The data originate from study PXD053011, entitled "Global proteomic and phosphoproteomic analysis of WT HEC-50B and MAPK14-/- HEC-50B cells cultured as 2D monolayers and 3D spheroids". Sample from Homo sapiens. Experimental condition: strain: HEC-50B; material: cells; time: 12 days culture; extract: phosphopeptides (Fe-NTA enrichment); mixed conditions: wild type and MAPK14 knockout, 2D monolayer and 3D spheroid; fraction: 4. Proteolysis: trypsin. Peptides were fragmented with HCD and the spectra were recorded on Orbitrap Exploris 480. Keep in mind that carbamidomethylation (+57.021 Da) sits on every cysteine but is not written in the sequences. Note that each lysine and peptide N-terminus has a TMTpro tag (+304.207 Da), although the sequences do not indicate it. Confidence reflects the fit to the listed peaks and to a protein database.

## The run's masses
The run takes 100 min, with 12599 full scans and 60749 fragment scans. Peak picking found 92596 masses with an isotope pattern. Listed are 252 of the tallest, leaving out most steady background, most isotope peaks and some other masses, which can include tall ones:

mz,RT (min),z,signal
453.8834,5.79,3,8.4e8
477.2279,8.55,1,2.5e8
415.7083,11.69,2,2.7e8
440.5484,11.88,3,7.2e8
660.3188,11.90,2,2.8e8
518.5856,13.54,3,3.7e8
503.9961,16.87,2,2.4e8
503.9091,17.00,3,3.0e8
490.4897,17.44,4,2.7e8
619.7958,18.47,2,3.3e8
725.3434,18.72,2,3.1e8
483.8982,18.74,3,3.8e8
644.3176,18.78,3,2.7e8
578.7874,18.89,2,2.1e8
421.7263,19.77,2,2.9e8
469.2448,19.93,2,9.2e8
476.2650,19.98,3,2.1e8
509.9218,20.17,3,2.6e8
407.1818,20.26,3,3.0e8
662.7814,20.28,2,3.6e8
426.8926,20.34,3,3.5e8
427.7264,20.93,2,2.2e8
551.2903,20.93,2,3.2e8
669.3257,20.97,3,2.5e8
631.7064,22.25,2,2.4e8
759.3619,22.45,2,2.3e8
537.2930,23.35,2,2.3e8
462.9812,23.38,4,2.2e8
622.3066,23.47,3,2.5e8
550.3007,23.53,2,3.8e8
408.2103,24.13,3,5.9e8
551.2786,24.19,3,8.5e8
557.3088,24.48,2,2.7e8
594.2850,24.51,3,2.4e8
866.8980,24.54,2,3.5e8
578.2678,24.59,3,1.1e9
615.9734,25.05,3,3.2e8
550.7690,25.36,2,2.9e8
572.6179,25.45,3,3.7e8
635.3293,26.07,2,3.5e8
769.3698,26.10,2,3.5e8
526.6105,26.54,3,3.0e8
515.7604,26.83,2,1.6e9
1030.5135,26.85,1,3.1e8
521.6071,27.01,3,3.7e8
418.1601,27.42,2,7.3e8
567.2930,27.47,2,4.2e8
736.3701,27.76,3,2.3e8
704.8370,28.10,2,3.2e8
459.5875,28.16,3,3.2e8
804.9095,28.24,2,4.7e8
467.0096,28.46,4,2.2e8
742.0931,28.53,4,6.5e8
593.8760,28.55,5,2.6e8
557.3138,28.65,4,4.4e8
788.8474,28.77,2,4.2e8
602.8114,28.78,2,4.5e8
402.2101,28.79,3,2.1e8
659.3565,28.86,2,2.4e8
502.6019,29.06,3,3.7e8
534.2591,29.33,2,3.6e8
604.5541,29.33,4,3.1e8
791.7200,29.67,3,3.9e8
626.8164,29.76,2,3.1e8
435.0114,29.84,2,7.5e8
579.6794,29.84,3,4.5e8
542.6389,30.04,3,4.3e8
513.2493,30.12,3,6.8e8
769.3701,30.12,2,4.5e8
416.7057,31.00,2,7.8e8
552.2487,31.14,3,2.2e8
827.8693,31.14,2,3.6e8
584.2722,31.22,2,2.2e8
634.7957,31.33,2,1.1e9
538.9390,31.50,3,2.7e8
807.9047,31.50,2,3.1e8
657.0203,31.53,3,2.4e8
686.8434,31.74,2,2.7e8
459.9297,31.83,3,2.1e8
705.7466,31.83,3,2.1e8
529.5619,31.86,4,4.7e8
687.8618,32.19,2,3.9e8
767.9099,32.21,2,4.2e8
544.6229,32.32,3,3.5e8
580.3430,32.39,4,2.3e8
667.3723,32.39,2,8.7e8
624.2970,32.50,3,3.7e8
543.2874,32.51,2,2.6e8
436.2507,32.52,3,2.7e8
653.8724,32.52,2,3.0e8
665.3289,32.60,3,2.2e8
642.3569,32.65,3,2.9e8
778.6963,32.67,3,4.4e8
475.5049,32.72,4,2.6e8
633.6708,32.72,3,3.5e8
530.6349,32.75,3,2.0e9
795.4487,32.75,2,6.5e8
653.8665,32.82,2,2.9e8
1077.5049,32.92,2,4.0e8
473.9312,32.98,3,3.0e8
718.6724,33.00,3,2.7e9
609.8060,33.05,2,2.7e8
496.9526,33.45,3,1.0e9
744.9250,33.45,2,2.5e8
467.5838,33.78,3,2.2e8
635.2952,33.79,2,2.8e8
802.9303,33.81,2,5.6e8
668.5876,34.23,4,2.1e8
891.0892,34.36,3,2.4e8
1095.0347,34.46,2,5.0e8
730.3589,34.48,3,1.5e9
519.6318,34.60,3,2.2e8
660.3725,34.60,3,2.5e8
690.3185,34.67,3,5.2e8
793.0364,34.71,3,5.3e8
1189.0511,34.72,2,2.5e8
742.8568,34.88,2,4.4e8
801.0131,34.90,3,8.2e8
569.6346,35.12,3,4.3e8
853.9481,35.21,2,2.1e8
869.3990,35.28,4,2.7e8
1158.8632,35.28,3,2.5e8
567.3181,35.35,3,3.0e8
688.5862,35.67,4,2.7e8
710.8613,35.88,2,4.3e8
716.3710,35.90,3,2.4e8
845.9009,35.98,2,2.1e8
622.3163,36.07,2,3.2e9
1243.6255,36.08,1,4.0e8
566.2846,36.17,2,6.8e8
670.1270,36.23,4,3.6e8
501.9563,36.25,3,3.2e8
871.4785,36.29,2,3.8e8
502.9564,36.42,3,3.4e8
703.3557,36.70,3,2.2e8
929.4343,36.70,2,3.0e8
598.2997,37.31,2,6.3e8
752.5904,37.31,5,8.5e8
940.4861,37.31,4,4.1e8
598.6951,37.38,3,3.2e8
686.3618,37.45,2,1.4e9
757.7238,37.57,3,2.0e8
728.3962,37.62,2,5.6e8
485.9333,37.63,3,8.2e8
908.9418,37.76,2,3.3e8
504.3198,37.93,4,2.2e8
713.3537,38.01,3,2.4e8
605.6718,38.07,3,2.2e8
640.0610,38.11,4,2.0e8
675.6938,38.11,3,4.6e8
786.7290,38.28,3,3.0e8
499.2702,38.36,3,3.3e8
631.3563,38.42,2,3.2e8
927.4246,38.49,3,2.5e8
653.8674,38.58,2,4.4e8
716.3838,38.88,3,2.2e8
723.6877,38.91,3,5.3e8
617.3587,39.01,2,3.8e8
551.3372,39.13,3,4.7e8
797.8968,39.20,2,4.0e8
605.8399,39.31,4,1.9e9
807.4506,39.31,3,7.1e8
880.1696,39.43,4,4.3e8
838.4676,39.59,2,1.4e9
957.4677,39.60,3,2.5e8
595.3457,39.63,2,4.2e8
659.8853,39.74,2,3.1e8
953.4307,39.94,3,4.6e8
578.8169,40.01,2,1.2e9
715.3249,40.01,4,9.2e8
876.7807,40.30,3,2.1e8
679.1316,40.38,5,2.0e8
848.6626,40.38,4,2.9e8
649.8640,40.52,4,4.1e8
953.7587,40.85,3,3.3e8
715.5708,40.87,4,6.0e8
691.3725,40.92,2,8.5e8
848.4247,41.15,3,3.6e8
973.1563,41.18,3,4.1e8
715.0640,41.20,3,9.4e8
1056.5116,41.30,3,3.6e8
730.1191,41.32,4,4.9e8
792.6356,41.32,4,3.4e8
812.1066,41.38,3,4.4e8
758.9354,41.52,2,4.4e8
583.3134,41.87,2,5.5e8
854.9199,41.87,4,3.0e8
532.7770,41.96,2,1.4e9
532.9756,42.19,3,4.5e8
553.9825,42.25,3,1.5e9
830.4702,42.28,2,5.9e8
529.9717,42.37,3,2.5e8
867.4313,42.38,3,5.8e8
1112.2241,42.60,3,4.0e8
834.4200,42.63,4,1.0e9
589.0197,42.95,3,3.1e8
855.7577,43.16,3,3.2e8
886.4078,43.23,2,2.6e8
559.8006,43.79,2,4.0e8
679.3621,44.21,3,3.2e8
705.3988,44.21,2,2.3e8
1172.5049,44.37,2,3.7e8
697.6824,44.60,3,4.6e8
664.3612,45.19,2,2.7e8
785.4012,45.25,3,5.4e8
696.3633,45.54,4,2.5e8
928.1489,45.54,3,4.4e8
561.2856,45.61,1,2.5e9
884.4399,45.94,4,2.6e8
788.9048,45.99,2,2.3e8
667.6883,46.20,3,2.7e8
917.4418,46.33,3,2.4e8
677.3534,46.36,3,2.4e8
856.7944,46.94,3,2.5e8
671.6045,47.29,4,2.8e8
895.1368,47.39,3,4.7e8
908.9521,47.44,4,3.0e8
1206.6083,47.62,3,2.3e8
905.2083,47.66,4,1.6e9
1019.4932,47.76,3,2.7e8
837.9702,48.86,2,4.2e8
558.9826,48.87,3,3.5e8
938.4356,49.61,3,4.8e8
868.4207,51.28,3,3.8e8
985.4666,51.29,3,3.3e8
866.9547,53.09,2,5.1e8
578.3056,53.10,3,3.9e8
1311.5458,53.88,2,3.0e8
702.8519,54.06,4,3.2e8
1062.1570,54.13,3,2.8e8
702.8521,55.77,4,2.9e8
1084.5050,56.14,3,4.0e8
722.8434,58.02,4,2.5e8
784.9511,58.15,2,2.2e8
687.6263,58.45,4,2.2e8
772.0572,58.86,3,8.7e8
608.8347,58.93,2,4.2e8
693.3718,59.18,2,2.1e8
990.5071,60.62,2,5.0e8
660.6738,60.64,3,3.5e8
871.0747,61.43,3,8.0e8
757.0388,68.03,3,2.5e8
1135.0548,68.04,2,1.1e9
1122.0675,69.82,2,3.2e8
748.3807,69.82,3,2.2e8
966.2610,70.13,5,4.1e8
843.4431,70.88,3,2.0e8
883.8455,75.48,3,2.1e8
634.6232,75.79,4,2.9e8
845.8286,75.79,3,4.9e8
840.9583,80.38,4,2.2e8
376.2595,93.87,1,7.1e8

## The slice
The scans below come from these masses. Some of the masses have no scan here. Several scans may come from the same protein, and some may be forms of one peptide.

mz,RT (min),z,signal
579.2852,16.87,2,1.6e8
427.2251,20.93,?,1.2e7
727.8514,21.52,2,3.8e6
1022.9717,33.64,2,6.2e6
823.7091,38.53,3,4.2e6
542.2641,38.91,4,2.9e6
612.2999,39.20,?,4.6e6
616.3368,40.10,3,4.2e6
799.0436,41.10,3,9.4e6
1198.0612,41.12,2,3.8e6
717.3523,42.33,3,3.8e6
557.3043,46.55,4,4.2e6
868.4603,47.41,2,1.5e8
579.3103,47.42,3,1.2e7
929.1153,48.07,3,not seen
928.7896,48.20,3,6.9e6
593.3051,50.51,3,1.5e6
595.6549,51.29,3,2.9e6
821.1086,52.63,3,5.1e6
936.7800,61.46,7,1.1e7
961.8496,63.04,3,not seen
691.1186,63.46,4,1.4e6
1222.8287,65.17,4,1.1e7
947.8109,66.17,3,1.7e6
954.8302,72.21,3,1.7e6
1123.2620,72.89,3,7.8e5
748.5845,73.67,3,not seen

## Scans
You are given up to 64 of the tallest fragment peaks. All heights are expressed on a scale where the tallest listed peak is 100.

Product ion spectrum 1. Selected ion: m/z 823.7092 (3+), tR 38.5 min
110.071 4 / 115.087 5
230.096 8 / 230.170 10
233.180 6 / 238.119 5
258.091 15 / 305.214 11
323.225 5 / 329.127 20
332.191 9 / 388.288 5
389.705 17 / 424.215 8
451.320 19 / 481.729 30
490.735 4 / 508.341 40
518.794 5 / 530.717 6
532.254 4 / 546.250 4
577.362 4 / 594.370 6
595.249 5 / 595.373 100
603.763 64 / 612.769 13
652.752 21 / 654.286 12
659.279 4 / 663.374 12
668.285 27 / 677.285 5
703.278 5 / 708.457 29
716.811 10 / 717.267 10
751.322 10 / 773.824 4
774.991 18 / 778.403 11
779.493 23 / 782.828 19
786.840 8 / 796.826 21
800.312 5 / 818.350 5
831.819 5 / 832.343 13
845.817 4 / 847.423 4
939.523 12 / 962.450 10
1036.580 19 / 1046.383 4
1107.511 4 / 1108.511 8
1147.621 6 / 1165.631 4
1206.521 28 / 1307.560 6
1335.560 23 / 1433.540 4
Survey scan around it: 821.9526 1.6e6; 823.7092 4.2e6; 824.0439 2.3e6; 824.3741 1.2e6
Assignments:
451.320  y1 +K
508.341  y2 +G
595.373  y3 +S
708.457  y4 +I
779.493  y5 +A
939.523  y6 +C
1036.580  y7 +P
518.794  y7(2+)
1165.631  y8 +E
663.374  b3 +RSD
332.191  b3(2+)
778.403  b4 +D
389.705  b4(2+)
530.717  b6(2+) +S[Phospho]D
652.752  b8(2+) +ED
1433.540  b9 +E
717.267  b9(2+)
845.817  b11(2+) +PC
577.362  y3-H2O
1147.621  y8-H2O
847.423  b5-H3PO4
424.215  b5-H3PO4(2+)
962.450  b6-H3PO4
481.729  b6-H3PO4(2+)
546.250  b7-H3PO4(2+)
1206.521  b8-H3PO4
603.763  b8-H3PO4(2+)
1335.560  b9-H3PO4
668.285  b9-H3PO4(2+)
716.811  b10-H3PO4(2+)
796.826  b11-H3PO4(2+)
832.343  b12-H3PO4(2+)
230.096  internal PC-CO
258.091  internal PC
329.127  internal PCA
305.214  intact tag
Best candidate: RSDDS[Phospho]DEDEPCAISGK
Estimated confidence: near certain, 99%
From: Rho GTPase-activating protein 7 (DLC1, Q96QB1)

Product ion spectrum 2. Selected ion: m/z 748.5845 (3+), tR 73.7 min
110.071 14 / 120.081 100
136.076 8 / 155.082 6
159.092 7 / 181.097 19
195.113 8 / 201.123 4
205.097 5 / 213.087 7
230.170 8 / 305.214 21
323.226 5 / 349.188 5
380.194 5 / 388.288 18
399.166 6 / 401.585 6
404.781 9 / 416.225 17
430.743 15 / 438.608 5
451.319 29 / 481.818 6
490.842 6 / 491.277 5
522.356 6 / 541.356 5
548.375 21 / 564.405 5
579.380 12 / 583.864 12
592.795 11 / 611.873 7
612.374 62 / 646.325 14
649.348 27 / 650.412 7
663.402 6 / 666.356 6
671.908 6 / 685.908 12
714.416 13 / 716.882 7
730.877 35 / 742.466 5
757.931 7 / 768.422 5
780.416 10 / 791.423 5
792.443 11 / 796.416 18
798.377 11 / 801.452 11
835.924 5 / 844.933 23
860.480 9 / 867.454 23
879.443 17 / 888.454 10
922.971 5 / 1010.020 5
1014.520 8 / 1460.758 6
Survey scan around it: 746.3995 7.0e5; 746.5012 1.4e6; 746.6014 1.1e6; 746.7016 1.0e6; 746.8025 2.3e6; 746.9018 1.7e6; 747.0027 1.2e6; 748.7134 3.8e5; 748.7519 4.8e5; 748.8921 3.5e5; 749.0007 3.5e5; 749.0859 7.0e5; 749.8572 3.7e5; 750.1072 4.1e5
Assignments: no assignments
Best candidate: unknown

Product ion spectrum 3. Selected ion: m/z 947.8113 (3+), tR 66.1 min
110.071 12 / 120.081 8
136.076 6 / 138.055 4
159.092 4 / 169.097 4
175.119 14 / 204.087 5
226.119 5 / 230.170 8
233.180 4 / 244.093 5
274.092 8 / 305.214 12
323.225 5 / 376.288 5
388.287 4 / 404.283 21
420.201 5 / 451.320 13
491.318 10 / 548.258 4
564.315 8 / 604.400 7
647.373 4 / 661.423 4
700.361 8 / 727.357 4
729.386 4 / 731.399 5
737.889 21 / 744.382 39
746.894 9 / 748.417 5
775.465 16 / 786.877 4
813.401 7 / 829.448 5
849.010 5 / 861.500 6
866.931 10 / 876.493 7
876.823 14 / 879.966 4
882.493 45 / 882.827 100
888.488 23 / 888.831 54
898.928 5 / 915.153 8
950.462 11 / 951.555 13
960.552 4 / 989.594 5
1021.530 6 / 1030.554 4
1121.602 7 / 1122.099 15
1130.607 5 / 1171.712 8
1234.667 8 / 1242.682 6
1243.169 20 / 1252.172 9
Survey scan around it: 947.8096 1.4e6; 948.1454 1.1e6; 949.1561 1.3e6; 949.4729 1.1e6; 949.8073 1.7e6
Assignments:
175.119  y1 +R
420.201  y3 +MN
548.258  y4 +Q
744.382  y6 +PV
786.877  y13(2+)
404.283  b1 +V
491.318  b2 +S
604.400  b3 +I
661.423  b4 +G
775.465  b5 +N
989.594  b7 +IT
727.357  y6-NH3
813.401  y7-H3PO4
950.462  y8-H3PO4
737.889  y13-H3PO4(2+)
1171.712  b9-H3PO4
888.488  b14-H2O(2+)
376.288  a1
915.153  prec-H3PO4(3+)
110.071  imm. H
305.214  intact tag
Best candidate: VSIGNITLS[Phospho]PAISRHS[Phospho]PVQMNR
Estimated confidence: very likely, 90%
From: F-BAR domain only protein 2 (FCHO2, Q0JRZ9)

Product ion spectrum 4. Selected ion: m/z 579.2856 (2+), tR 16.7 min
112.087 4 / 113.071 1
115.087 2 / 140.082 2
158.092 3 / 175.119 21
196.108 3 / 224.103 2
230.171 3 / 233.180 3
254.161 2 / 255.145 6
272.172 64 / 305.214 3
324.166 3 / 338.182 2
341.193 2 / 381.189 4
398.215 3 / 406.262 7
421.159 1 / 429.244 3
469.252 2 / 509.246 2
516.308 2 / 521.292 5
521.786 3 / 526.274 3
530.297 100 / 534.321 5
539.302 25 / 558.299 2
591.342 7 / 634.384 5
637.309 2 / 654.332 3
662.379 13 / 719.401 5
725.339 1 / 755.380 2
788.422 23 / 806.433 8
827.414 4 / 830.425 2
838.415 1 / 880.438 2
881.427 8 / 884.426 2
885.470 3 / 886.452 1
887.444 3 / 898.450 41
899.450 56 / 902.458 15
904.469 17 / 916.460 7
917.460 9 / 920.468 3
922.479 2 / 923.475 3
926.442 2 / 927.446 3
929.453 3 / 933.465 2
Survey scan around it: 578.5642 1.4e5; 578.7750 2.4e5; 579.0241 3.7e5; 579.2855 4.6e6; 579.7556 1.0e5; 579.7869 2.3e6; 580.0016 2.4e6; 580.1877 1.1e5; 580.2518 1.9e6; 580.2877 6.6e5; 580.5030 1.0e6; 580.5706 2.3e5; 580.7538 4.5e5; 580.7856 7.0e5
Assignments:
175.119  y1 +R
272.172  y2 +P
406.262  b1 +T
534.321  b2 +Q
591.342  b3 +G
662.379  b4 +A
719.401  b5 +G
158.092  y1-NH3
254.161  y2-H2O
255.145  y2-NH3
341.193  y3-H3PO4
421.159  y3-H2O
398.215  y4-H3PO4
469.252  y5-H3PO4
526.274  y6-H3PO4
654.332  y7-H3PO4
516.308  b2-H2O
788.422  b6-H3PO4
885.470  b7-H3PO4
634.384  a4
530.297  prec-H3PO4(2+)
112.087  imm. R-NH3
305.214  intact tag
Best candidate: TQGAGS[Phospho]PR
Estimated confidence: near certain, 99%
From: Dystrobrevin alpha (DTNA, Q9Y4J8)

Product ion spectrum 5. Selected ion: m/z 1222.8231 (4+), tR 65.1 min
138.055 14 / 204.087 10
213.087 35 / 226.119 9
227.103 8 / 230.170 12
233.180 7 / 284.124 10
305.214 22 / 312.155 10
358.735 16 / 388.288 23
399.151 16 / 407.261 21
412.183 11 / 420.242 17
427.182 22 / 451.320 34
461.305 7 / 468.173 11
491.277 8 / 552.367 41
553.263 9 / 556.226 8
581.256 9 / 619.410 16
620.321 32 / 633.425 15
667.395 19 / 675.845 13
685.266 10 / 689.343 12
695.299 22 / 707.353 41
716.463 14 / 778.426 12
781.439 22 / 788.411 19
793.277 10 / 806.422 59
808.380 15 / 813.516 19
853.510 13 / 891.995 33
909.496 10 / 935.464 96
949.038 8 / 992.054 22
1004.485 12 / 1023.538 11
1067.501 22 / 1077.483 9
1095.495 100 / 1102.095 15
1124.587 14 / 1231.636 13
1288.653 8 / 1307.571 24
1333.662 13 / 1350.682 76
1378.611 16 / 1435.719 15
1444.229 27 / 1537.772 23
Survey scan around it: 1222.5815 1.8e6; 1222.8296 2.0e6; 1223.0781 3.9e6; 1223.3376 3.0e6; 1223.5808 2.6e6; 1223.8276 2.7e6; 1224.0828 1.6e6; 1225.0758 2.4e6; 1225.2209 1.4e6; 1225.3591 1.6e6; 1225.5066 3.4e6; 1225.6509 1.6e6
Assignments:
451.320  y1 +K
552.367  y2 +T
667.395  y3 +D
781.439  y4 +N
909.496  y5 +Q
1023.538  y6 +N
1124.587  y7 +T
1350.682  y9 +PE
675.845  y9(2+)
891.995  y10(2+) +K
992.054  y12(2+) +SI
1102.095  y14(2+) +GY
1288.653  y17(2+) +DEE
1444.229  y20(2+) +PDV
420.242  b1 +D
491.277  b2 +A
620.321  b3 +E
707.353  b4 +S
806.422  b5 +V
935.464  b6 +E
1095.495  b7 +C
1307.571  b9 +PD
1378.611  b10 +A
1333.662  y9-NH3
1435.719  y20-NH3(2+)
689.343  b4-H2O
788.411  b5-H2O
1077.483  b7-H2O
778.426  a5
1067.501  a7
213.087  internal PD
227.103  internal PE
284.124  internal PDA
312.155  internal PDV
399.151  internal PDAD
427.182  internal PDVD
556.226  internal PDVDE
633.425  internal SIK
685.266  internal PDVDEE
305.214  intact tag
Best candidate: DAESVECPDADS[Phospho]LN[Deamidated]IPDVDEEGYSIKPETNQNDTK
Estimated confidence: toss-up, 60%
Next best: DAESVECPDADS[Phospho]LNIPDVDEEGYSIKPETNQNDTK picked at isotope +1 - long shot, 30%
The 1 Da shift has two readings: isotope or deamidation.
From: F-BAR domain only protein 2 (FCHO2, Q0JRZ9)

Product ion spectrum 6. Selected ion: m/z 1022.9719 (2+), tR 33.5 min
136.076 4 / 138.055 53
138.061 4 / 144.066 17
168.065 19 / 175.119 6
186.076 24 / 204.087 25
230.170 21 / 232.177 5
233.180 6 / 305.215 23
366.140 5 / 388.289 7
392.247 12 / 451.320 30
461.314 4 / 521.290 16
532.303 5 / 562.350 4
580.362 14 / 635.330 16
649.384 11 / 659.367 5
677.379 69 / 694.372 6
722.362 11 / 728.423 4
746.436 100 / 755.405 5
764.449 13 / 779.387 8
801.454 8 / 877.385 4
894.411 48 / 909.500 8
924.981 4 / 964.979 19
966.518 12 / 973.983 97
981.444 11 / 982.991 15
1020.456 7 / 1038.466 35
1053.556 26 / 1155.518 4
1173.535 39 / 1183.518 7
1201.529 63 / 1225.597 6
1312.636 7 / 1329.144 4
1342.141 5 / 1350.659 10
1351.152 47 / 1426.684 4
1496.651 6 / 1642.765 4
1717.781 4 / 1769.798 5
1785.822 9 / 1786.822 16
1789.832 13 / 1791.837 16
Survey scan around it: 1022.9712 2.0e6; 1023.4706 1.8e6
Assignments:
451.320  y1 +K
580.362  y2 +E
392.247  b1 +S
521.290  b2 +E
635.330  b3 +N
722.362  b4 +S
779.387  b5 +G
894.411  b6 +D
981.444  b7 +S
1038.466  b8 +G
1201.529  b9 +Y
562.350  y2-H2O
649.384  y3-H3PO4
746.436  y4-H3PO4
909.500  y5-H3PO4
966.518  y6-H3PO4
1053.556  y7-H3PO4
1225.597  y9-H3PO4
1312.636  y10-H3PO4
1426.684  y11-H3PO4
877.385  b6-NH3
1020.456  b8-H2O
1183.518  b9-H2O
1496.651  b12-H3PO4
694.372  a4
1173.535  a9
973.983  prec-H3PO4(2+)
136.076  imm. Y
305.215  intact tag
Best candidate: SENSGDSGYPS[Phospho]EK
Estimated confidence: near certain, 99%
From: Eukaryotic elongation factor 2 kinase (EEF2K, O00418)

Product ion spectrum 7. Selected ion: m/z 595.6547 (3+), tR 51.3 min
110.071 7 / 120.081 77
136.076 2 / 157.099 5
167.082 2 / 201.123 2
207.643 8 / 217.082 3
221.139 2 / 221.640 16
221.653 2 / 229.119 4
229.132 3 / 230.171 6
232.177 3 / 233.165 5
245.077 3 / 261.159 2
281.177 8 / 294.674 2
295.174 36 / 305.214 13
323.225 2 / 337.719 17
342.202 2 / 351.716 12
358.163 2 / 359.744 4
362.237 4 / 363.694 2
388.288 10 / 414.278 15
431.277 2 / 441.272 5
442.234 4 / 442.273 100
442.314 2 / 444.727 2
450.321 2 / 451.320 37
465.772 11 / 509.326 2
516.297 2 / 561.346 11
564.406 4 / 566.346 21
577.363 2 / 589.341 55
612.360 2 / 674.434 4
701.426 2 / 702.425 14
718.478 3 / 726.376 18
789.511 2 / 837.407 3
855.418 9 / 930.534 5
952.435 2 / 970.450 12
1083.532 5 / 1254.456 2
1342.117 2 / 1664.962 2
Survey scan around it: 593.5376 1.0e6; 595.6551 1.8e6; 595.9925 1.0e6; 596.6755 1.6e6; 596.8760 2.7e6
Assignments:
451.320  y1 +K
566.346  y2 +D
726.376  y3 +C
363.694  y3(2+)
855.418  y4 +E
970.450  y5 +D
1083.532  y6 +L
442.273  b1 +H
221.640  b1(2+)
589.341  b2 +F
295.174  b2(2+)
702.425  b3 +I
351.716  b3(2+)
930.534  b5 +LD
465.772  b5(2+)
837.407  y4-H2O
952.435  y5-H2O
414.278  a1
561.346  a2
674.434  a3
201.123  internal LD-CO
217.082  internal DE-CO
229.119  internal LD
233.165  internal FI-CO
245.077  internal DE
261.159  internal FI
342.202  internal ILD
358.163  internal LDE
110.071  imm. H
120.081  imm. F
305.214  intact tag
Best candidate: HFILDECDK
Estimated confidence: near certain, 99%
From: Spliceosome RNA helicase DDX39B (DDX39B, Q13838)

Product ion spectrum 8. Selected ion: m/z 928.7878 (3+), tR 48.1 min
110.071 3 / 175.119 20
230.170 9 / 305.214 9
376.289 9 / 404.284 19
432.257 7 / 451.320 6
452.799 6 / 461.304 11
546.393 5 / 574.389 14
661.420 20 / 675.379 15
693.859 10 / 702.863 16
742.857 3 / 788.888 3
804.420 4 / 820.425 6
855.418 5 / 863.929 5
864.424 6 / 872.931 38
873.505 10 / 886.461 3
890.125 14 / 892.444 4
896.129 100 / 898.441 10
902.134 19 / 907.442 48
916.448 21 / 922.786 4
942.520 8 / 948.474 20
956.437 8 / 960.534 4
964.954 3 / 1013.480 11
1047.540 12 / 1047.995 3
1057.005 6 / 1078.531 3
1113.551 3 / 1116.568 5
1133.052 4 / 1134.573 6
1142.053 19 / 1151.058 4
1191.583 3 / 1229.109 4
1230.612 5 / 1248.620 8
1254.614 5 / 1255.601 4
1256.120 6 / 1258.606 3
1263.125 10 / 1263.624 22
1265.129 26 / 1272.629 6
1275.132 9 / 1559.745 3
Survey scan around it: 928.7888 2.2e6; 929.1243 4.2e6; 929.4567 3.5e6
Assignments:
175.119  y1 +R
432.257  y4 +GSI
675.379  y7 +GSV
804.420  y8 +E
948.474  y10 +GS
1047.540  y11 +V
1134.573  y12 +S
1248.620  y13 +N
702.863  y14(2+) +R
788.888  y16(2+) +GD
872.931  y18(2+) +PA
956.437  y19(2+) +S[Phospho]
404.284  b1 +V
461.304  b2 +G
574.389  b3 +L
661.420  b4 +S
873.505  b6 +PD
1116.568  y12-H2O
1230.612  y13-H2O
693.859  y14-H2O(2+)
1559.745  y16-NH3
863.929  y18-H2O(2+)
864.424  y18-NH3(2+)
907.442  y19-H3PO4(2+)
964.954  y20-H3PO4(2+)
1013.480  y21-H3PO4(2+)
1057.005  y22-H3PO4(2+)
1113.551  y23-H3PO4(2+)
1142.053  y24-H3PO4(2+)
942.520  b7-H3PO4
820.425  b14-H3PO4(2+)
1078.531  b20-H3PO4(2+)
376.289  a1
546.393  a3
896.129  prec-H3PO4(3+)
922.786  prec-H2O(3+)
305.214  intact tag
Best candidate: VGLSPDS[Phospho]PAGDRNSVGSEGSVGSIR
Estimated confidence: near certain, 99%
From: Caskin-2 (CASKIN2, Q8WXE0)

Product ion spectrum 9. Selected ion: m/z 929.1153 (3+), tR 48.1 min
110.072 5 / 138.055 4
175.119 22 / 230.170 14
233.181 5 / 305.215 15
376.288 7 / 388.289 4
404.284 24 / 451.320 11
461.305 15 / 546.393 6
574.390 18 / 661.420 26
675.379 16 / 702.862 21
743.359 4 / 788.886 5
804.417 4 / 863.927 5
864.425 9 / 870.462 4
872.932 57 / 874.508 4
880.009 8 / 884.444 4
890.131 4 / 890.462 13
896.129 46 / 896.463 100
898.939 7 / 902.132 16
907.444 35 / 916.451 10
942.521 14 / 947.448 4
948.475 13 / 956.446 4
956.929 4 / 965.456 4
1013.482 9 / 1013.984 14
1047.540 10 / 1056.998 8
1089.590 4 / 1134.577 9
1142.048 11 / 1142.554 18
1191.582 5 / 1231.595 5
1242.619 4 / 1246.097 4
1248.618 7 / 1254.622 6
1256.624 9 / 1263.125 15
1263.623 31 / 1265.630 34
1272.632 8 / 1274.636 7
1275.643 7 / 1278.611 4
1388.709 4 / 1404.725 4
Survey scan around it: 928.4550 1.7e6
Assignments:
175.119  y1 +R
675.379  y7
804.417  y8 +E
948.475  y10 +GS
1047.540  y11 +V
1134.577  y12 +S
1248.618  y13 +N
1404.725  y14 +R
702.862  y14(2+)
788.886  y16(2+) +GD
872.932  y18(2+) +PA
404.284  b1 +V
461.305  b2 +G
574.390  b3 +L
661.420  b4 +S
947.448  b16(2+)
1231.595  y13-NH3
863.927  y18-H2O(2+)
864.425  y18-NH3(2+)
907.444  y19-H3PO4(2+)
1013.482  y21-H3PO4(2+)
1056.998  y22-H3PO4(2+)
1142.048  y24-H3PO4(2+)
942.521  b7-H3PO4
1256.624  b24-H3PO4(2+)
376.288  a1
546.393  a3
896.129  prec-H3PO4(3+)
305.215  intact tag
896.463  prec-H3PO4(3+) isotope
1013.984  y21-H3PO4(2+) isotope
1142.554  y24-H3PO4(2+) isotope
Best candidate: VGLSPDS[Phospho]PAGDRNSVGSEGSVGSIR picked at isotope +1
Estimated confidence: very likely, 90%
From: Caskin-2 (CASKIN2, Q8WXE0)

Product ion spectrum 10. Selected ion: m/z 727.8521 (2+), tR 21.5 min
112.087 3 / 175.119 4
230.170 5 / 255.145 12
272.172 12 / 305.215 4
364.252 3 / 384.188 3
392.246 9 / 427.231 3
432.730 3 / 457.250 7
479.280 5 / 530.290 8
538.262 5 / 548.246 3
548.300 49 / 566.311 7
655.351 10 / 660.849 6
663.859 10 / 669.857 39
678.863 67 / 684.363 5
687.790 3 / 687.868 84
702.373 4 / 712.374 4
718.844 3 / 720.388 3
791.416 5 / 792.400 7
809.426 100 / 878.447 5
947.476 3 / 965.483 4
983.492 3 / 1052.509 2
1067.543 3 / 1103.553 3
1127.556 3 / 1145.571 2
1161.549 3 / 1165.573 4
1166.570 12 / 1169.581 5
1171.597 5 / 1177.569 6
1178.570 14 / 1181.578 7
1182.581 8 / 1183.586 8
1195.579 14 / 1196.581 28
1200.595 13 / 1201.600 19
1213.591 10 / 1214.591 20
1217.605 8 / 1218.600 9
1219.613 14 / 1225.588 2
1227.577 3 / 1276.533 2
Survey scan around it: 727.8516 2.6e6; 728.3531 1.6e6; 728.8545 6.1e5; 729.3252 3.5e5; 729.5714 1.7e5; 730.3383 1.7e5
Assignments:
175.119  y1 +R
272.172  y2 +P
457.250  y4 +GQ
655.351  y6 +PT
712.374  y7 +G
809.426  y8 +P
392.246  b1 +S
479.280  b2 +S
255.145  y2-NH3
791.416  y8-H2O
792.400  y8-NH3
878.447  y9-H3PO4
965.483  y10-H3PO4
548.300  b3-H3PO4
702.373  b5-H3PO4
364.252  a1
678.863  prec-H3PO4(2+)
718.844  prec-H2O(2+)
384.188  internal PTGQ
538.262  internal PGPTGQ
112.087  imm. R-NH3
305.215  intact tag
Best candidate: SSS[Phospho]PGPTGQPR
Estimated confidence: near certain, 99%
From: Solute carrier family 25 member 3 (SLC25A3, Q00325)

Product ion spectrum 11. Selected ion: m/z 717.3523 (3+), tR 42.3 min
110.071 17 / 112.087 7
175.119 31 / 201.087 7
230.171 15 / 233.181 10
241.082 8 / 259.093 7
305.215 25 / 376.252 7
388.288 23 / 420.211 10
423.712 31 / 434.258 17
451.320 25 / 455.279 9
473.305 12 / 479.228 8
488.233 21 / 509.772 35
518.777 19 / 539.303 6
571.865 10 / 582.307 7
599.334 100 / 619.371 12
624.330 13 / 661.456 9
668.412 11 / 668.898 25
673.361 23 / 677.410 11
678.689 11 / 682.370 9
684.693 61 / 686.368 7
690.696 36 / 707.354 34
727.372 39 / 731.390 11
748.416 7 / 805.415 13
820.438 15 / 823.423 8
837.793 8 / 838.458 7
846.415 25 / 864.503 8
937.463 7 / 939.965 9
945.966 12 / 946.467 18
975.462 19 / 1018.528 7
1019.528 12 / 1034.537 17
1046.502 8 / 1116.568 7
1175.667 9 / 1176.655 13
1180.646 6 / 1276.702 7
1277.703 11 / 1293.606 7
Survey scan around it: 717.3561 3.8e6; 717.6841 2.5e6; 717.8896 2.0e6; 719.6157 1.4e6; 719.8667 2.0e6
Assignments:
175.119  y1 +R
599.334  y5
376.252  b1 +A
707.354  b4 +ESD
820.438  b5 +L
1034.537  b7 +VD
624.330  b9(2+) +GR
582.307  y5-NH3
805.415  y7-H3PO4
1018.528  y9-H3PO4
509.772  y9-H3PO4(2+)
673.361  y12-H3PO4(2+)
727.372  b11-H3PO4(2+)
684.693  prec-H3PO4(3+)
110.071  imm. H
112.087  imm. R-NH3
305.215  intact tag
Best candidate: AESDLVDGRHS[Phospho]PPMVR
Estimated confidence: very likely, 90%
From: Phosphoribosyl pyrophosphate synthase-associated protein 2 (PRPSAP2, O60256)

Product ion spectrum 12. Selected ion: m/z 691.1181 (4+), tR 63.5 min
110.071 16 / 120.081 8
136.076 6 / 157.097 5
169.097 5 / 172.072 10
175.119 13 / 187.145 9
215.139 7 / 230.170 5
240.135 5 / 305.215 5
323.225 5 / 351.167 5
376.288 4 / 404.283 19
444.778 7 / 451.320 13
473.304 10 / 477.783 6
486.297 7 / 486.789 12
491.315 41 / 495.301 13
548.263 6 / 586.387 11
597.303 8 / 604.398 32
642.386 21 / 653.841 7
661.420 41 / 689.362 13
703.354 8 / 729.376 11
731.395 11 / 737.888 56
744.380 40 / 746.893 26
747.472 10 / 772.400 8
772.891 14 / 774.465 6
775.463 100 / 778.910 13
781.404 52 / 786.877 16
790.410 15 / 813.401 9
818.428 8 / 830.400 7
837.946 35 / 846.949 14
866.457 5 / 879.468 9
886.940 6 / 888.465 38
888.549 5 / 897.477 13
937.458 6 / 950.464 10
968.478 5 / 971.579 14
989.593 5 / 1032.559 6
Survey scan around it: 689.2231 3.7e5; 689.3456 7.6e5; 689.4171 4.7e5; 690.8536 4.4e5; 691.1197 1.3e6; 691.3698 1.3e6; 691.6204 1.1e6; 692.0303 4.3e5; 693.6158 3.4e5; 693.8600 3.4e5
Against scan 3, the neutral mass is about 79.97 Da lighter. Shared peaks include scan 3's b3, b4, b5, b7, y1, y4, y6 and y13(2+).
Assignments:
175.119  y1 +R
548.263  y4 +QMN
744.380  y6 +PV
786.877  y13(2+)
830.400  y14(2+) +S
886.940  y15(2+) +L
937.458  y16(2+) +T
404.283  b1 +V
491.315  b2 +S
604.398  b3 +I
661.420  b4 +G
775.463  b5 +N
888.549  b6 +I
989.593  b7 +T
813.401  y7-H3PO4
950.464  y8-H3PO4
597.303  y10-H3PO4(2+)
653.841  y11-H3PO4(2+)
689.362  y12-H3PO4(2+)
737.888  y13-H3PO4(2+)
781.404  y14-H3PO4(2+)
837.946  y15-H3PO4(2+)
888.465  y16-H3PO4(2+)
473.304  b2-H2O
586.387  b3-H2O
971.579  b7-H2O
376.288  a1
747.472  a5
169.097  internal PA
172.072  internal GN
187.145  internal IT-CO
215.139  internal IT
110.071  imm. H
305.215  intact tag
Best candidate: VSIGNITLSPAISRHS[Phospho]PVQMNR
Estimated confidence: very likely, 90%
Next best: VSIGNITLSPAIS[Phospho]RHSPVQMNR - long shot, 10%
Same sequence; the site is what is uncertain.
From: F-BAR domain only protein 2 (FCHO2, Q0JRZ9)

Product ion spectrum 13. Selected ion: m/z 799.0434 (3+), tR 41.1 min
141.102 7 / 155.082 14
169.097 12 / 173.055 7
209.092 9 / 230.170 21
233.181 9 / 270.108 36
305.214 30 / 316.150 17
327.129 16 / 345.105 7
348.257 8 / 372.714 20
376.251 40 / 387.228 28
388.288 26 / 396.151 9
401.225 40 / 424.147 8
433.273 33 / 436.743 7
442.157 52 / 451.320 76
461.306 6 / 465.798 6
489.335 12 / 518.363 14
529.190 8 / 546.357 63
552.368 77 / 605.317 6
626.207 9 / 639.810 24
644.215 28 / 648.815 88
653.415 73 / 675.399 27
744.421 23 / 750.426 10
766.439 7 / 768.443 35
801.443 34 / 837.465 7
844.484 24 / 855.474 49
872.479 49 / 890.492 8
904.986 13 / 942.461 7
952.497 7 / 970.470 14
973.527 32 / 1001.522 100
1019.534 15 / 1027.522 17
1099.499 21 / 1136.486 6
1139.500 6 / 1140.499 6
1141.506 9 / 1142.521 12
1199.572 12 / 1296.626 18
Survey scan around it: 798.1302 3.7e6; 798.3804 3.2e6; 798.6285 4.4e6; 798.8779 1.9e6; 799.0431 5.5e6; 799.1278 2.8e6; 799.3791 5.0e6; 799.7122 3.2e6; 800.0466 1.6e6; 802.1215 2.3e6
Assignments:
451.320  y1 +K
552.368  y2 +T
653.415  y3 +T
768.443  y4 +D
855.474  y5 +S
1027.522  y7 +GD
1199.572  y9 +GD
1296.626  y10 +P
648.815  y10(2+)
376.251  b1 +A
433.273  b2 +G
546.357  b3 +L
675.399  b4 +E
1099.499  b8
750.426  y4-H2O
837.465  y5-H2O
952.497  y6-H2O
639.810  y10-H2O(2+)
744.421  b5-H3PO4
801.443  b6-H3PO4
872.479  b7-H3PO4
1001.522  b8-H3PO4
348.257  a1
518.363  a3
155.082  internal PG
173.055  internal GD
270.108  internal PGD
327.129  internal PGDG
345.105  internal GDGD
442.157  internal PGDGD
529.190  internal PGDGDS
305.214  intact tag
Best candidate: AGLES[Phospho]GAEPGDGDSDTTK
Estimated confidence: near certain, 99%
From: H/ACA ribonucleoprotein complex subunit DKC1 (DKC1, O60832)

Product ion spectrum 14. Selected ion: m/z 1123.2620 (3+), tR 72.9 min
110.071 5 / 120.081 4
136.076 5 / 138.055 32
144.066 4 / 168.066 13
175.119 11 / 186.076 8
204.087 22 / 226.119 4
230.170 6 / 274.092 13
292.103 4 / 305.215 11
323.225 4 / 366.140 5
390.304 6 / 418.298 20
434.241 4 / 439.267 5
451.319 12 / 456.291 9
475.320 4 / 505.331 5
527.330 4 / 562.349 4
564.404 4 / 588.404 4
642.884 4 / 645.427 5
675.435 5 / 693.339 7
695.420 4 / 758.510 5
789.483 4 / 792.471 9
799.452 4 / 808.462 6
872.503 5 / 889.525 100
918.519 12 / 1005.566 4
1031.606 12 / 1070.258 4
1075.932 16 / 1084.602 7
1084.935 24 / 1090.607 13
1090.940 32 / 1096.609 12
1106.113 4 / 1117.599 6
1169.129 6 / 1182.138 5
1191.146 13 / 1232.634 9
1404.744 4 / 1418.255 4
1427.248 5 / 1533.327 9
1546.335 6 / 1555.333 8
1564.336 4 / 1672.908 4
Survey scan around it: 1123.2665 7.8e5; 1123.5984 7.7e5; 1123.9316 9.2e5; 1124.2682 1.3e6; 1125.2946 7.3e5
Assignments:
175.119  y1 +R
456.291  y4 +PLA
527.330  y5 +A
695.420  y7 +PA
792.471  y8 +P
889.525  y9 +P
418.298  b1 +L
505.331  b2 +S
562.349  b3 +G
675.435  b4 +I
789.483  b5 +N
918.519  b6 +E
1031.606  b7 +I
642.884  b9(2+) +PR
808.462  b12(2+) +PFS
1005.566  b16(2+)
1106.113  b18(2+) +SN
439.267  y4-NH3
872.503  y9-NH3
799.452  b12-H2O(2+)
1191.146  b20-H3PO4(2+)
390.304  a1
1090.607  prec-H3PO4(3+)
434.241  internal PPPAA
120.081  imm. F
305.215  intact tag
1090.940  prec-H3PO4(3+) isotope
Best candidate: LSGINEIPRPFSPPVTSNTS[Phospho]PPPAAPLAR
Estimated confidence: very likely, 90%
From: F-BAR domain only protein 2 (FCHO2, Q0JRZ9)

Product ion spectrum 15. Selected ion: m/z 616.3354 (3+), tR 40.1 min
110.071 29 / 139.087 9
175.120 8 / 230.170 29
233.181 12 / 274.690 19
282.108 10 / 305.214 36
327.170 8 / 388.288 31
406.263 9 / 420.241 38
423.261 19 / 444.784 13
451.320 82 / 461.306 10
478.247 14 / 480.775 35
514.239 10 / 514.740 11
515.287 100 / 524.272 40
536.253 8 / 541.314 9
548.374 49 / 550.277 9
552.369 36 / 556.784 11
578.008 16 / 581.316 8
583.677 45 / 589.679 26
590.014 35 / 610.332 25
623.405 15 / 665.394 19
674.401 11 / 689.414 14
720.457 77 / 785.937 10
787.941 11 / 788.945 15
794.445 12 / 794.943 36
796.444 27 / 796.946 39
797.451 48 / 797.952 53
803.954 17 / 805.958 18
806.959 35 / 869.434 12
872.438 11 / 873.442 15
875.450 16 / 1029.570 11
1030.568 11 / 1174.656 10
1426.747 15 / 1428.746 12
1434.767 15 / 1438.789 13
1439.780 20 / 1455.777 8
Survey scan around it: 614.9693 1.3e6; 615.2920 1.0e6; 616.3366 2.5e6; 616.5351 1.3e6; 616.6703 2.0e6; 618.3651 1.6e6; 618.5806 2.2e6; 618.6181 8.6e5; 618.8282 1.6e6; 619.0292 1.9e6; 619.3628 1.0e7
Assignments:
451.320  y1 +K
552.369  y2 +T
623.405  y3 +A
720.457  y4 +P
420.241  b1 +D
689.414  b4 +LGV
423.261  b5(2+) +R
480.775  b6(2+) +D
665.394  y10-H3PO4(2+)
1029.570  b7-H3PO4
515.287  b7-H3PO4(2+)
583.677  prec-H3PO4(3+)
610.332  prec-H2O(3+)
305.214  intact tag
1030.568  b7-H3PO4 isotope
Best candidate: DLGVRDS[Phospho]PATK
Estimated confidence: near certain, 99%
From: Kelch-like protein 24 (KLHL24, Q6TFL4)

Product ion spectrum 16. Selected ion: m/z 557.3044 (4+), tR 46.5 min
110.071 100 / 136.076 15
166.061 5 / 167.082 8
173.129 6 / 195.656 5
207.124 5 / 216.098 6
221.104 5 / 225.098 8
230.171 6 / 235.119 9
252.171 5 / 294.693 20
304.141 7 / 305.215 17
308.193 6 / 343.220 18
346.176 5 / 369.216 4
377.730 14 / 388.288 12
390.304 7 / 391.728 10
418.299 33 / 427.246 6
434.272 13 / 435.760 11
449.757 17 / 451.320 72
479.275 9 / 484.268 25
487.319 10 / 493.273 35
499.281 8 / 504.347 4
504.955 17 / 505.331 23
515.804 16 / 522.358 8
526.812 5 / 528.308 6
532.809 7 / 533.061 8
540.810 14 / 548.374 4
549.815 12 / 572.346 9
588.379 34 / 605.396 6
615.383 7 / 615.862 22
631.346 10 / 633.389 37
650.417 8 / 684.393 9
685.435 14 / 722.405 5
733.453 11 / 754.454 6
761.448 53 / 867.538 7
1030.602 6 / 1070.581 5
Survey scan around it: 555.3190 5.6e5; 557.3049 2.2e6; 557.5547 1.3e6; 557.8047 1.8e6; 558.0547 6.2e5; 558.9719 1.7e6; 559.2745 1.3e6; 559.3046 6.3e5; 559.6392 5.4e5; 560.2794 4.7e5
Assignments:
451.320  y1 +K
588.379  y2 +H
294.693  y2(2+)
685.435  y3 +P
343.220  y3(2+)
418.299  b1 +I
505.331  b2 +S
633.389  b3 +Q
761.448  b4 +Q
449.757  b5(2+) +H
493.273  b6(2+) +S
549.815  b7(2+) +I
631.346  b8(2+) +Y
754.454  y4-H3PO4
377.730  y4-H3PO4(2+)
867.538  y5-H3PO4
434.272  y5-H3PO4(2+)
1030.602  y6-H3PO4
515.804  y6-H3PO4(2+)
572.346  y7-H3PO4(2+)
615.862  y8-H3PO4(2+)
684.393  y9-H3PO4(2+)
487.319  b2-H2O
615.383  b3-H2O
484.268  b6-H2O(2+)
540.810  b7-H2O(2+)
722.405  b10-H3PO4(2+)
390.304  a1
605.396  a3
733.453  a4
532.809  prec-H3PO4(4+)
207.124  internal PH-CO
216.098  internal SQ
225.098  internal HS
235.119  internal PH
110.071  imm. H
136.076  imm. Y
305.215  intact tag
533.061  prec-H3PO4(4+) isotope
Best candidate: ISQQHSIYIS[Phospho]PHK
Estimated confidence: near certain, 99%
From: Retinoblastoma-like protein 1 (RBL1, P28749)

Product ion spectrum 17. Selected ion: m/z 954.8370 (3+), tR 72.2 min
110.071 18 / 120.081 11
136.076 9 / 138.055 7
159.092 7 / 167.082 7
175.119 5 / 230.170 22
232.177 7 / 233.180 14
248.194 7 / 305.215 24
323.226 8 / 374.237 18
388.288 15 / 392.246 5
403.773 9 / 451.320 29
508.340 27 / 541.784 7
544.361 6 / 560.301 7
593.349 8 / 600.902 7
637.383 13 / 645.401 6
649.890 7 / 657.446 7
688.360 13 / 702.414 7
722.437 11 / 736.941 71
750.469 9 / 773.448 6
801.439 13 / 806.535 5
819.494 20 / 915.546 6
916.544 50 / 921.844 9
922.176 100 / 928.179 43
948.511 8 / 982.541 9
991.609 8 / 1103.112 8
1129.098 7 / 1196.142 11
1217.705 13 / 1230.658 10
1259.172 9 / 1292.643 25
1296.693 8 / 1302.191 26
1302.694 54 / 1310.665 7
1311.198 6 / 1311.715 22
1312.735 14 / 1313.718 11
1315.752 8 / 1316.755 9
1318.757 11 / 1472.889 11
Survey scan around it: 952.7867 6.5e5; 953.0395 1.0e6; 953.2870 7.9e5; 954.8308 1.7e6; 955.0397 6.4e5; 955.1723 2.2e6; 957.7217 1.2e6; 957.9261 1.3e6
Assignments:
451.320  y1 +K
508.340  y2 +G
637.383  y3 +E
750.469  y4 +L
991.609  y6 +QL
1217.705  y8 +PE
736.941  y10(2+) +VR
982.541  y14(2+)
1103.112  y16(2+) +QI
1196.142  y18(2+) +GE
560.301  b3-H3PO4
688.360  b4-H3PO4
801.439  b5-H3PO4
948.511  b6-H3PO4
1292.643  b9-H3PO4
1129.098  b17-H3PO4(2+)
922.176  prec-H3PO4(3+)
120.081  imm. F
305.215  intact tag
Best candidate: S[Phospho]GEQIFTQDVRPEQLLEGK
Estimated confidence: near certain, 99%
From: Caskin-2 (CASKIN2, Q8WXE0)

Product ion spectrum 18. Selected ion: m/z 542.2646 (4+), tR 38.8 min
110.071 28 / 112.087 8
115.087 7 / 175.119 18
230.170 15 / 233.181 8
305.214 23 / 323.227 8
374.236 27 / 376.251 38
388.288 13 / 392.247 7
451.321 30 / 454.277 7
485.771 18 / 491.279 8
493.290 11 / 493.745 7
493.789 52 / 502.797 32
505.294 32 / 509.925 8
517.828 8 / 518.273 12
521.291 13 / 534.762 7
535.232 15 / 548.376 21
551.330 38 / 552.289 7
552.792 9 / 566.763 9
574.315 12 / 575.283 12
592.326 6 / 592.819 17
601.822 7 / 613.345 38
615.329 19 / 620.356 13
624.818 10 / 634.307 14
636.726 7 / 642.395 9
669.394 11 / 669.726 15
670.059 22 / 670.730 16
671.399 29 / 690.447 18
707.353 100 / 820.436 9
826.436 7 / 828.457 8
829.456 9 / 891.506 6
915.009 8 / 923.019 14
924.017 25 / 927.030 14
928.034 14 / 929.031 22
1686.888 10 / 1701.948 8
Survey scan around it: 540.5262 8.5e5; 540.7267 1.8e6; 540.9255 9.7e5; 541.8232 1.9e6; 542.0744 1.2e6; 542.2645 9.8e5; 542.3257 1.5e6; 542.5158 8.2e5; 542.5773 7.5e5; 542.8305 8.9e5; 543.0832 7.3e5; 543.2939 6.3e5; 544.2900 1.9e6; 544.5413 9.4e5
Compared with scan 11, this peptide measures about 15.99 Da heavier. Recurring here: scan 11's b1, b4, b5 and y1. Shifted by that mass: scan 11's y5 to 615.329.
Assignments:
175.119  y1 +R
518.273  y4 +PM[Oxidation]V
615.329  y5 +P
566.763  y9(2+)
376.251  b1 +A
505.294  b2 +E
592.326  b3 +S
707.353  b4 +D
820.436  b5 +L
454.277  y4-CH4SO
551.330  y5-CH4SO
534.762  y9-CH4SO(2+)
575.283  y10-H3PO4(2+)
624.818  y11-H3PO4(2+)
574.315  b3-H2O
110.071  imm. H
112.087  imm. R-NH3
305.214  intact tag
Best candidate: AESDLVDGRHS[Phospho]PPM[Oxidation]VR
Estimated confidence: near certain, 99%
From: Phosphoribosyl pyrophosphate synthase-associated protein 2 (PRPSAP2, O60256)

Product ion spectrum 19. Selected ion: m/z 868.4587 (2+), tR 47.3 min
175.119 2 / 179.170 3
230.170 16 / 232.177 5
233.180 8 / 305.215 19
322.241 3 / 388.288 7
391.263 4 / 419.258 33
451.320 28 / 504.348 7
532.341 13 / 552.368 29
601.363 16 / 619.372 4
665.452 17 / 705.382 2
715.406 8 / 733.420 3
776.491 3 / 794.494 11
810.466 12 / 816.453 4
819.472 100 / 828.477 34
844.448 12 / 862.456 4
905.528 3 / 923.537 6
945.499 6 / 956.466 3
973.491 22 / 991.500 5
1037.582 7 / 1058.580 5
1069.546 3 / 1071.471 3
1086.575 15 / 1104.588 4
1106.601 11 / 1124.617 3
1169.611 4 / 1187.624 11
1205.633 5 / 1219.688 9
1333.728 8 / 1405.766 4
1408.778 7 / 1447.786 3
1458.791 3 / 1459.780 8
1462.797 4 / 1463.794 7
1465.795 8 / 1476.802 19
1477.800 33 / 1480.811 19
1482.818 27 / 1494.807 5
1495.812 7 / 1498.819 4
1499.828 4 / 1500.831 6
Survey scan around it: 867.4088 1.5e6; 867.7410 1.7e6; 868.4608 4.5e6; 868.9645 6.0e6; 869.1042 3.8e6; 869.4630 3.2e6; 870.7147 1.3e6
Assignments:
451.320  y1 +K
552.368  y2 +T
665.452  y3 +L
794.494  y4 +E
923.537  y5 +E
1037.582  y6 +N
419.258  b1 +N
532.341  b2 +L
1071.471  b6
776.491  y4-H2O
905.528  y5-H2O
1106.601  y7-H3PO4
1219.688  y8-H3PO4
601.363  b3-H3PO4
715.406  b4-H3PO4
844.448  b5-H3PO4
973.491  b6-H3PO4
1086.575  b7-H3PO4
1187.624  b8-H3PO4
391.263  a1
504.348  a2
819.472  prec-H3PO4(2+)
305.215  intact tag
Best candidate: NLS[Phospho]NEELTK
Estimated confidence: near certain, 99%
From: F-BAR domain only protein 2 (FCHO2, Q0JRZ9)

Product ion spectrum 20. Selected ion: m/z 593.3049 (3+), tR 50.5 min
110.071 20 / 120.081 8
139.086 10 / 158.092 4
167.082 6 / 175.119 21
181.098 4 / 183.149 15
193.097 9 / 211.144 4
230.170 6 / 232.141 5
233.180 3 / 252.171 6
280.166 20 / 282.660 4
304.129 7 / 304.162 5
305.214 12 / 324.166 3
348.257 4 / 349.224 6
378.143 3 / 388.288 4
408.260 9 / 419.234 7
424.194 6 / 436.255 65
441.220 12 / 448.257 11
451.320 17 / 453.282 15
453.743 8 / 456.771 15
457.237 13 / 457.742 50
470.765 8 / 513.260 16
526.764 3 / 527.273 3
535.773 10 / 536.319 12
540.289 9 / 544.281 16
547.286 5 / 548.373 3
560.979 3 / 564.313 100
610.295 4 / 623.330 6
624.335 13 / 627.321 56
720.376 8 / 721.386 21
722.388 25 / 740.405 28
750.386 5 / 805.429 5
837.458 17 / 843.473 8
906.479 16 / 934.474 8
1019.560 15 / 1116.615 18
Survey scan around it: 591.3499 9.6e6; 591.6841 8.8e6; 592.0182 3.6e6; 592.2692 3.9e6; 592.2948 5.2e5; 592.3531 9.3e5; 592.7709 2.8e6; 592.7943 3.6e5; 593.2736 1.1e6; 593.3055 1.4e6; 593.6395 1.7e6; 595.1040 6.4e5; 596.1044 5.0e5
Assignments:
175.119  y1 +R
304.162  y2 +E
441.220  y3 +H
540.289  y4 +V
627.321  y5 +S
740.405  y6 +I
837.458  y7 +P
419.234  y7(2+)
436.255  b1 +M
564.313  b2 +Q
158.092  y1-NH3
424.194  y3-NH3
610.295  y5-NH3
722.388  y6-H2O
906.479  y8-H3PO4
453.743  y8-H3PO4(2+)
1019.560  y9-H3PO4
1116.615  y10-H3PO4
547.286  b2-NH3
843.473  b5-H3PO4
408.260  a1
536.319  a2
183.149  internal PL-CO
211.144  internal PL
324.166  internal SVH
378.143  internal PLS[Phospho]
110.071  imm. H
305.214  intact tag
Best candidate: MQPLS[Phospho]PISVHER
Estimated confidence: near certain, 99%
From: Retinoblastoma-like protein 1 (RBL1, P28749)

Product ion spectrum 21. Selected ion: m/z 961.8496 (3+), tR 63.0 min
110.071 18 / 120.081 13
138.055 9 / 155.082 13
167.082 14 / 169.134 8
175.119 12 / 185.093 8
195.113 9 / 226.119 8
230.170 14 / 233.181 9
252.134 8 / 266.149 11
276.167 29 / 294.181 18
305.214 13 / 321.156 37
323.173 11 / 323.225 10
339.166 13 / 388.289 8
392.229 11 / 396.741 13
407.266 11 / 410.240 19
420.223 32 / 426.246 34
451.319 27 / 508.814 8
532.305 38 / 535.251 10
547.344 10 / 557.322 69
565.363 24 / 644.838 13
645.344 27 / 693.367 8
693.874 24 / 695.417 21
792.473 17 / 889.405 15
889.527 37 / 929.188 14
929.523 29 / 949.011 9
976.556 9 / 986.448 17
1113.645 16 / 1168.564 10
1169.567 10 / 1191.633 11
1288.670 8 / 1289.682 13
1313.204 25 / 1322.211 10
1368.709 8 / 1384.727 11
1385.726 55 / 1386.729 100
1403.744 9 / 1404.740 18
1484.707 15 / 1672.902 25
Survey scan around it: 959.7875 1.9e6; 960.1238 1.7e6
Against scan 14, the neutral mass is about 484.24 Da lighter. The peaks in common include scan 14's y1, y7, y8 and y9.
Assignments:
175.119  y1 +R
695.417  y7
792.473  y8 +P
396.741  y8(2+)
889.527  y9 +P
976.556  y10 +S
1672.902  y17
547.344  b2 +EI
1113.645  b7-H3PO4
557.322  b7-H3PO4(2+)
949.011  b15-H3PO4(2+)
929.188  prec-H3PO4(3+)
266.149  internal PPA
294.181  internal PPV
120.081  imm. F
305.214  intact tag
929.523  prec-H3PO4(3+) isotope
Best candidate: EIPRPFS[Phospho]PPVTSNTSPPPAAPLAR
Estimated confidence: very likely, 90%
From: F-BAR domain only protein 2 (FCHO2, Q0JRZ9)

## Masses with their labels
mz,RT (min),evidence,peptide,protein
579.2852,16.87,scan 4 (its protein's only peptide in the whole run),TQGAGS[Phospho]PR,DTNA (rests on one peptide)
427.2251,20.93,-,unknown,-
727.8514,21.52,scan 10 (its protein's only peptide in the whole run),SSS[Phospho]PGPTGQPR,SLC25A3 (rests on one peptide)
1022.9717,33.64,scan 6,SENSGDSGYPS[Phospho]EK,EEF2K
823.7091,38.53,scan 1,RSDDS[Phospho]DEDEPCAISGK,DLC1
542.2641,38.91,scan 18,AESDLVDGRHS[Phospho]PPM[Oxidation]VR,PRPSAP2
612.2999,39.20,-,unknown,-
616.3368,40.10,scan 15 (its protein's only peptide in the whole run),DLGVRDS[Phospho]PATK,KLHL24 (rests on one peptide)
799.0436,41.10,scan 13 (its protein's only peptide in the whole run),AGLES[Phospho]GAEPGDGDSDTTK,DKC1 (rests on one peptide)
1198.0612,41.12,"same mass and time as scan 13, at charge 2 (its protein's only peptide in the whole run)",AGLES[Phospho]GAEPGDGDSDTTK,DKC1 (rests on one peptide)
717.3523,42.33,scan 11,AESDLVDGRHS[Phospho]PPMVR,PRPSAP2
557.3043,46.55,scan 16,ISQQHSIYIS[Phospho]PHK,RBL1
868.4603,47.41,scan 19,NLS[Phospho]NEELTK,FCHO2
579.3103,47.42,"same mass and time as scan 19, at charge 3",NLS[Phospho]NEELTK,FCHO2
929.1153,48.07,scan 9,VGLSPDS[Phospho]PAGDRNSVGSEGSVGSIR picked at isotope +1,CASKIN2
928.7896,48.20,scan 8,VGLSPDS[Phospho]PAGDRNSVGSEGSVGSIR,CASKIN2
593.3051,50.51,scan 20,MQPLS[Phospho]PISVHER,RBL1
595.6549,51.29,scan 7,HFILDECDK,DDX39B
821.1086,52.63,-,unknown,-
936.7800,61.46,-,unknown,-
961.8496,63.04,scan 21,EIPRPFS[Phospho]PPVTSNTSPPPAAPLAR,FCHO2
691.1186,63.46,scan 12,VSIGNITLSPAISRHS[Phospho]PVQMNR (site uncertain),FCHO2
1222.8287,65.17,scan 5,DAESVECPDADS[Phospho]LN[Deamidated]IPDVDEEGYSIKPETNQNDTK (uncertain),FCHO2
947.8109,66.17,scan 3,VSIGNITLS[Phospho]PAISRHS[Phospho]PVQMNR,FCHO2
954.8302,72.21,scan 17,S[Phospho]GEQIFTQDVRPEQLLEGK,CASKIN2
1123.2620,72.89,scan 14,LSGINEIPRPFSPPVTSNTS[Phospho]PPPAAPLAR,FCHO2
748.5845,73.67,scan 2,unknown,-

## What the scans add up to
- Scans 3, 5, 12, 14, 19 and 21: 5 peptides of F-BAR domain only protein 2 (FCHO2, Q0JRZ9). These scans cover residues 301-335, 379-409 and 477-505 of its 810 residues.
- Scans 8, 9 and 17: 2 peptides of Caskin-2 (CASKIN2, Q8WXE0). These scans cover residues 390-414 and 471-489 of its 1202 residues.
- Scans 16 and 20: 2 peptides of Retinoblastoma-like protein 1 (RBL1, P28749). These scans cover residues 636-647 and 979-991 of its 1068 residues.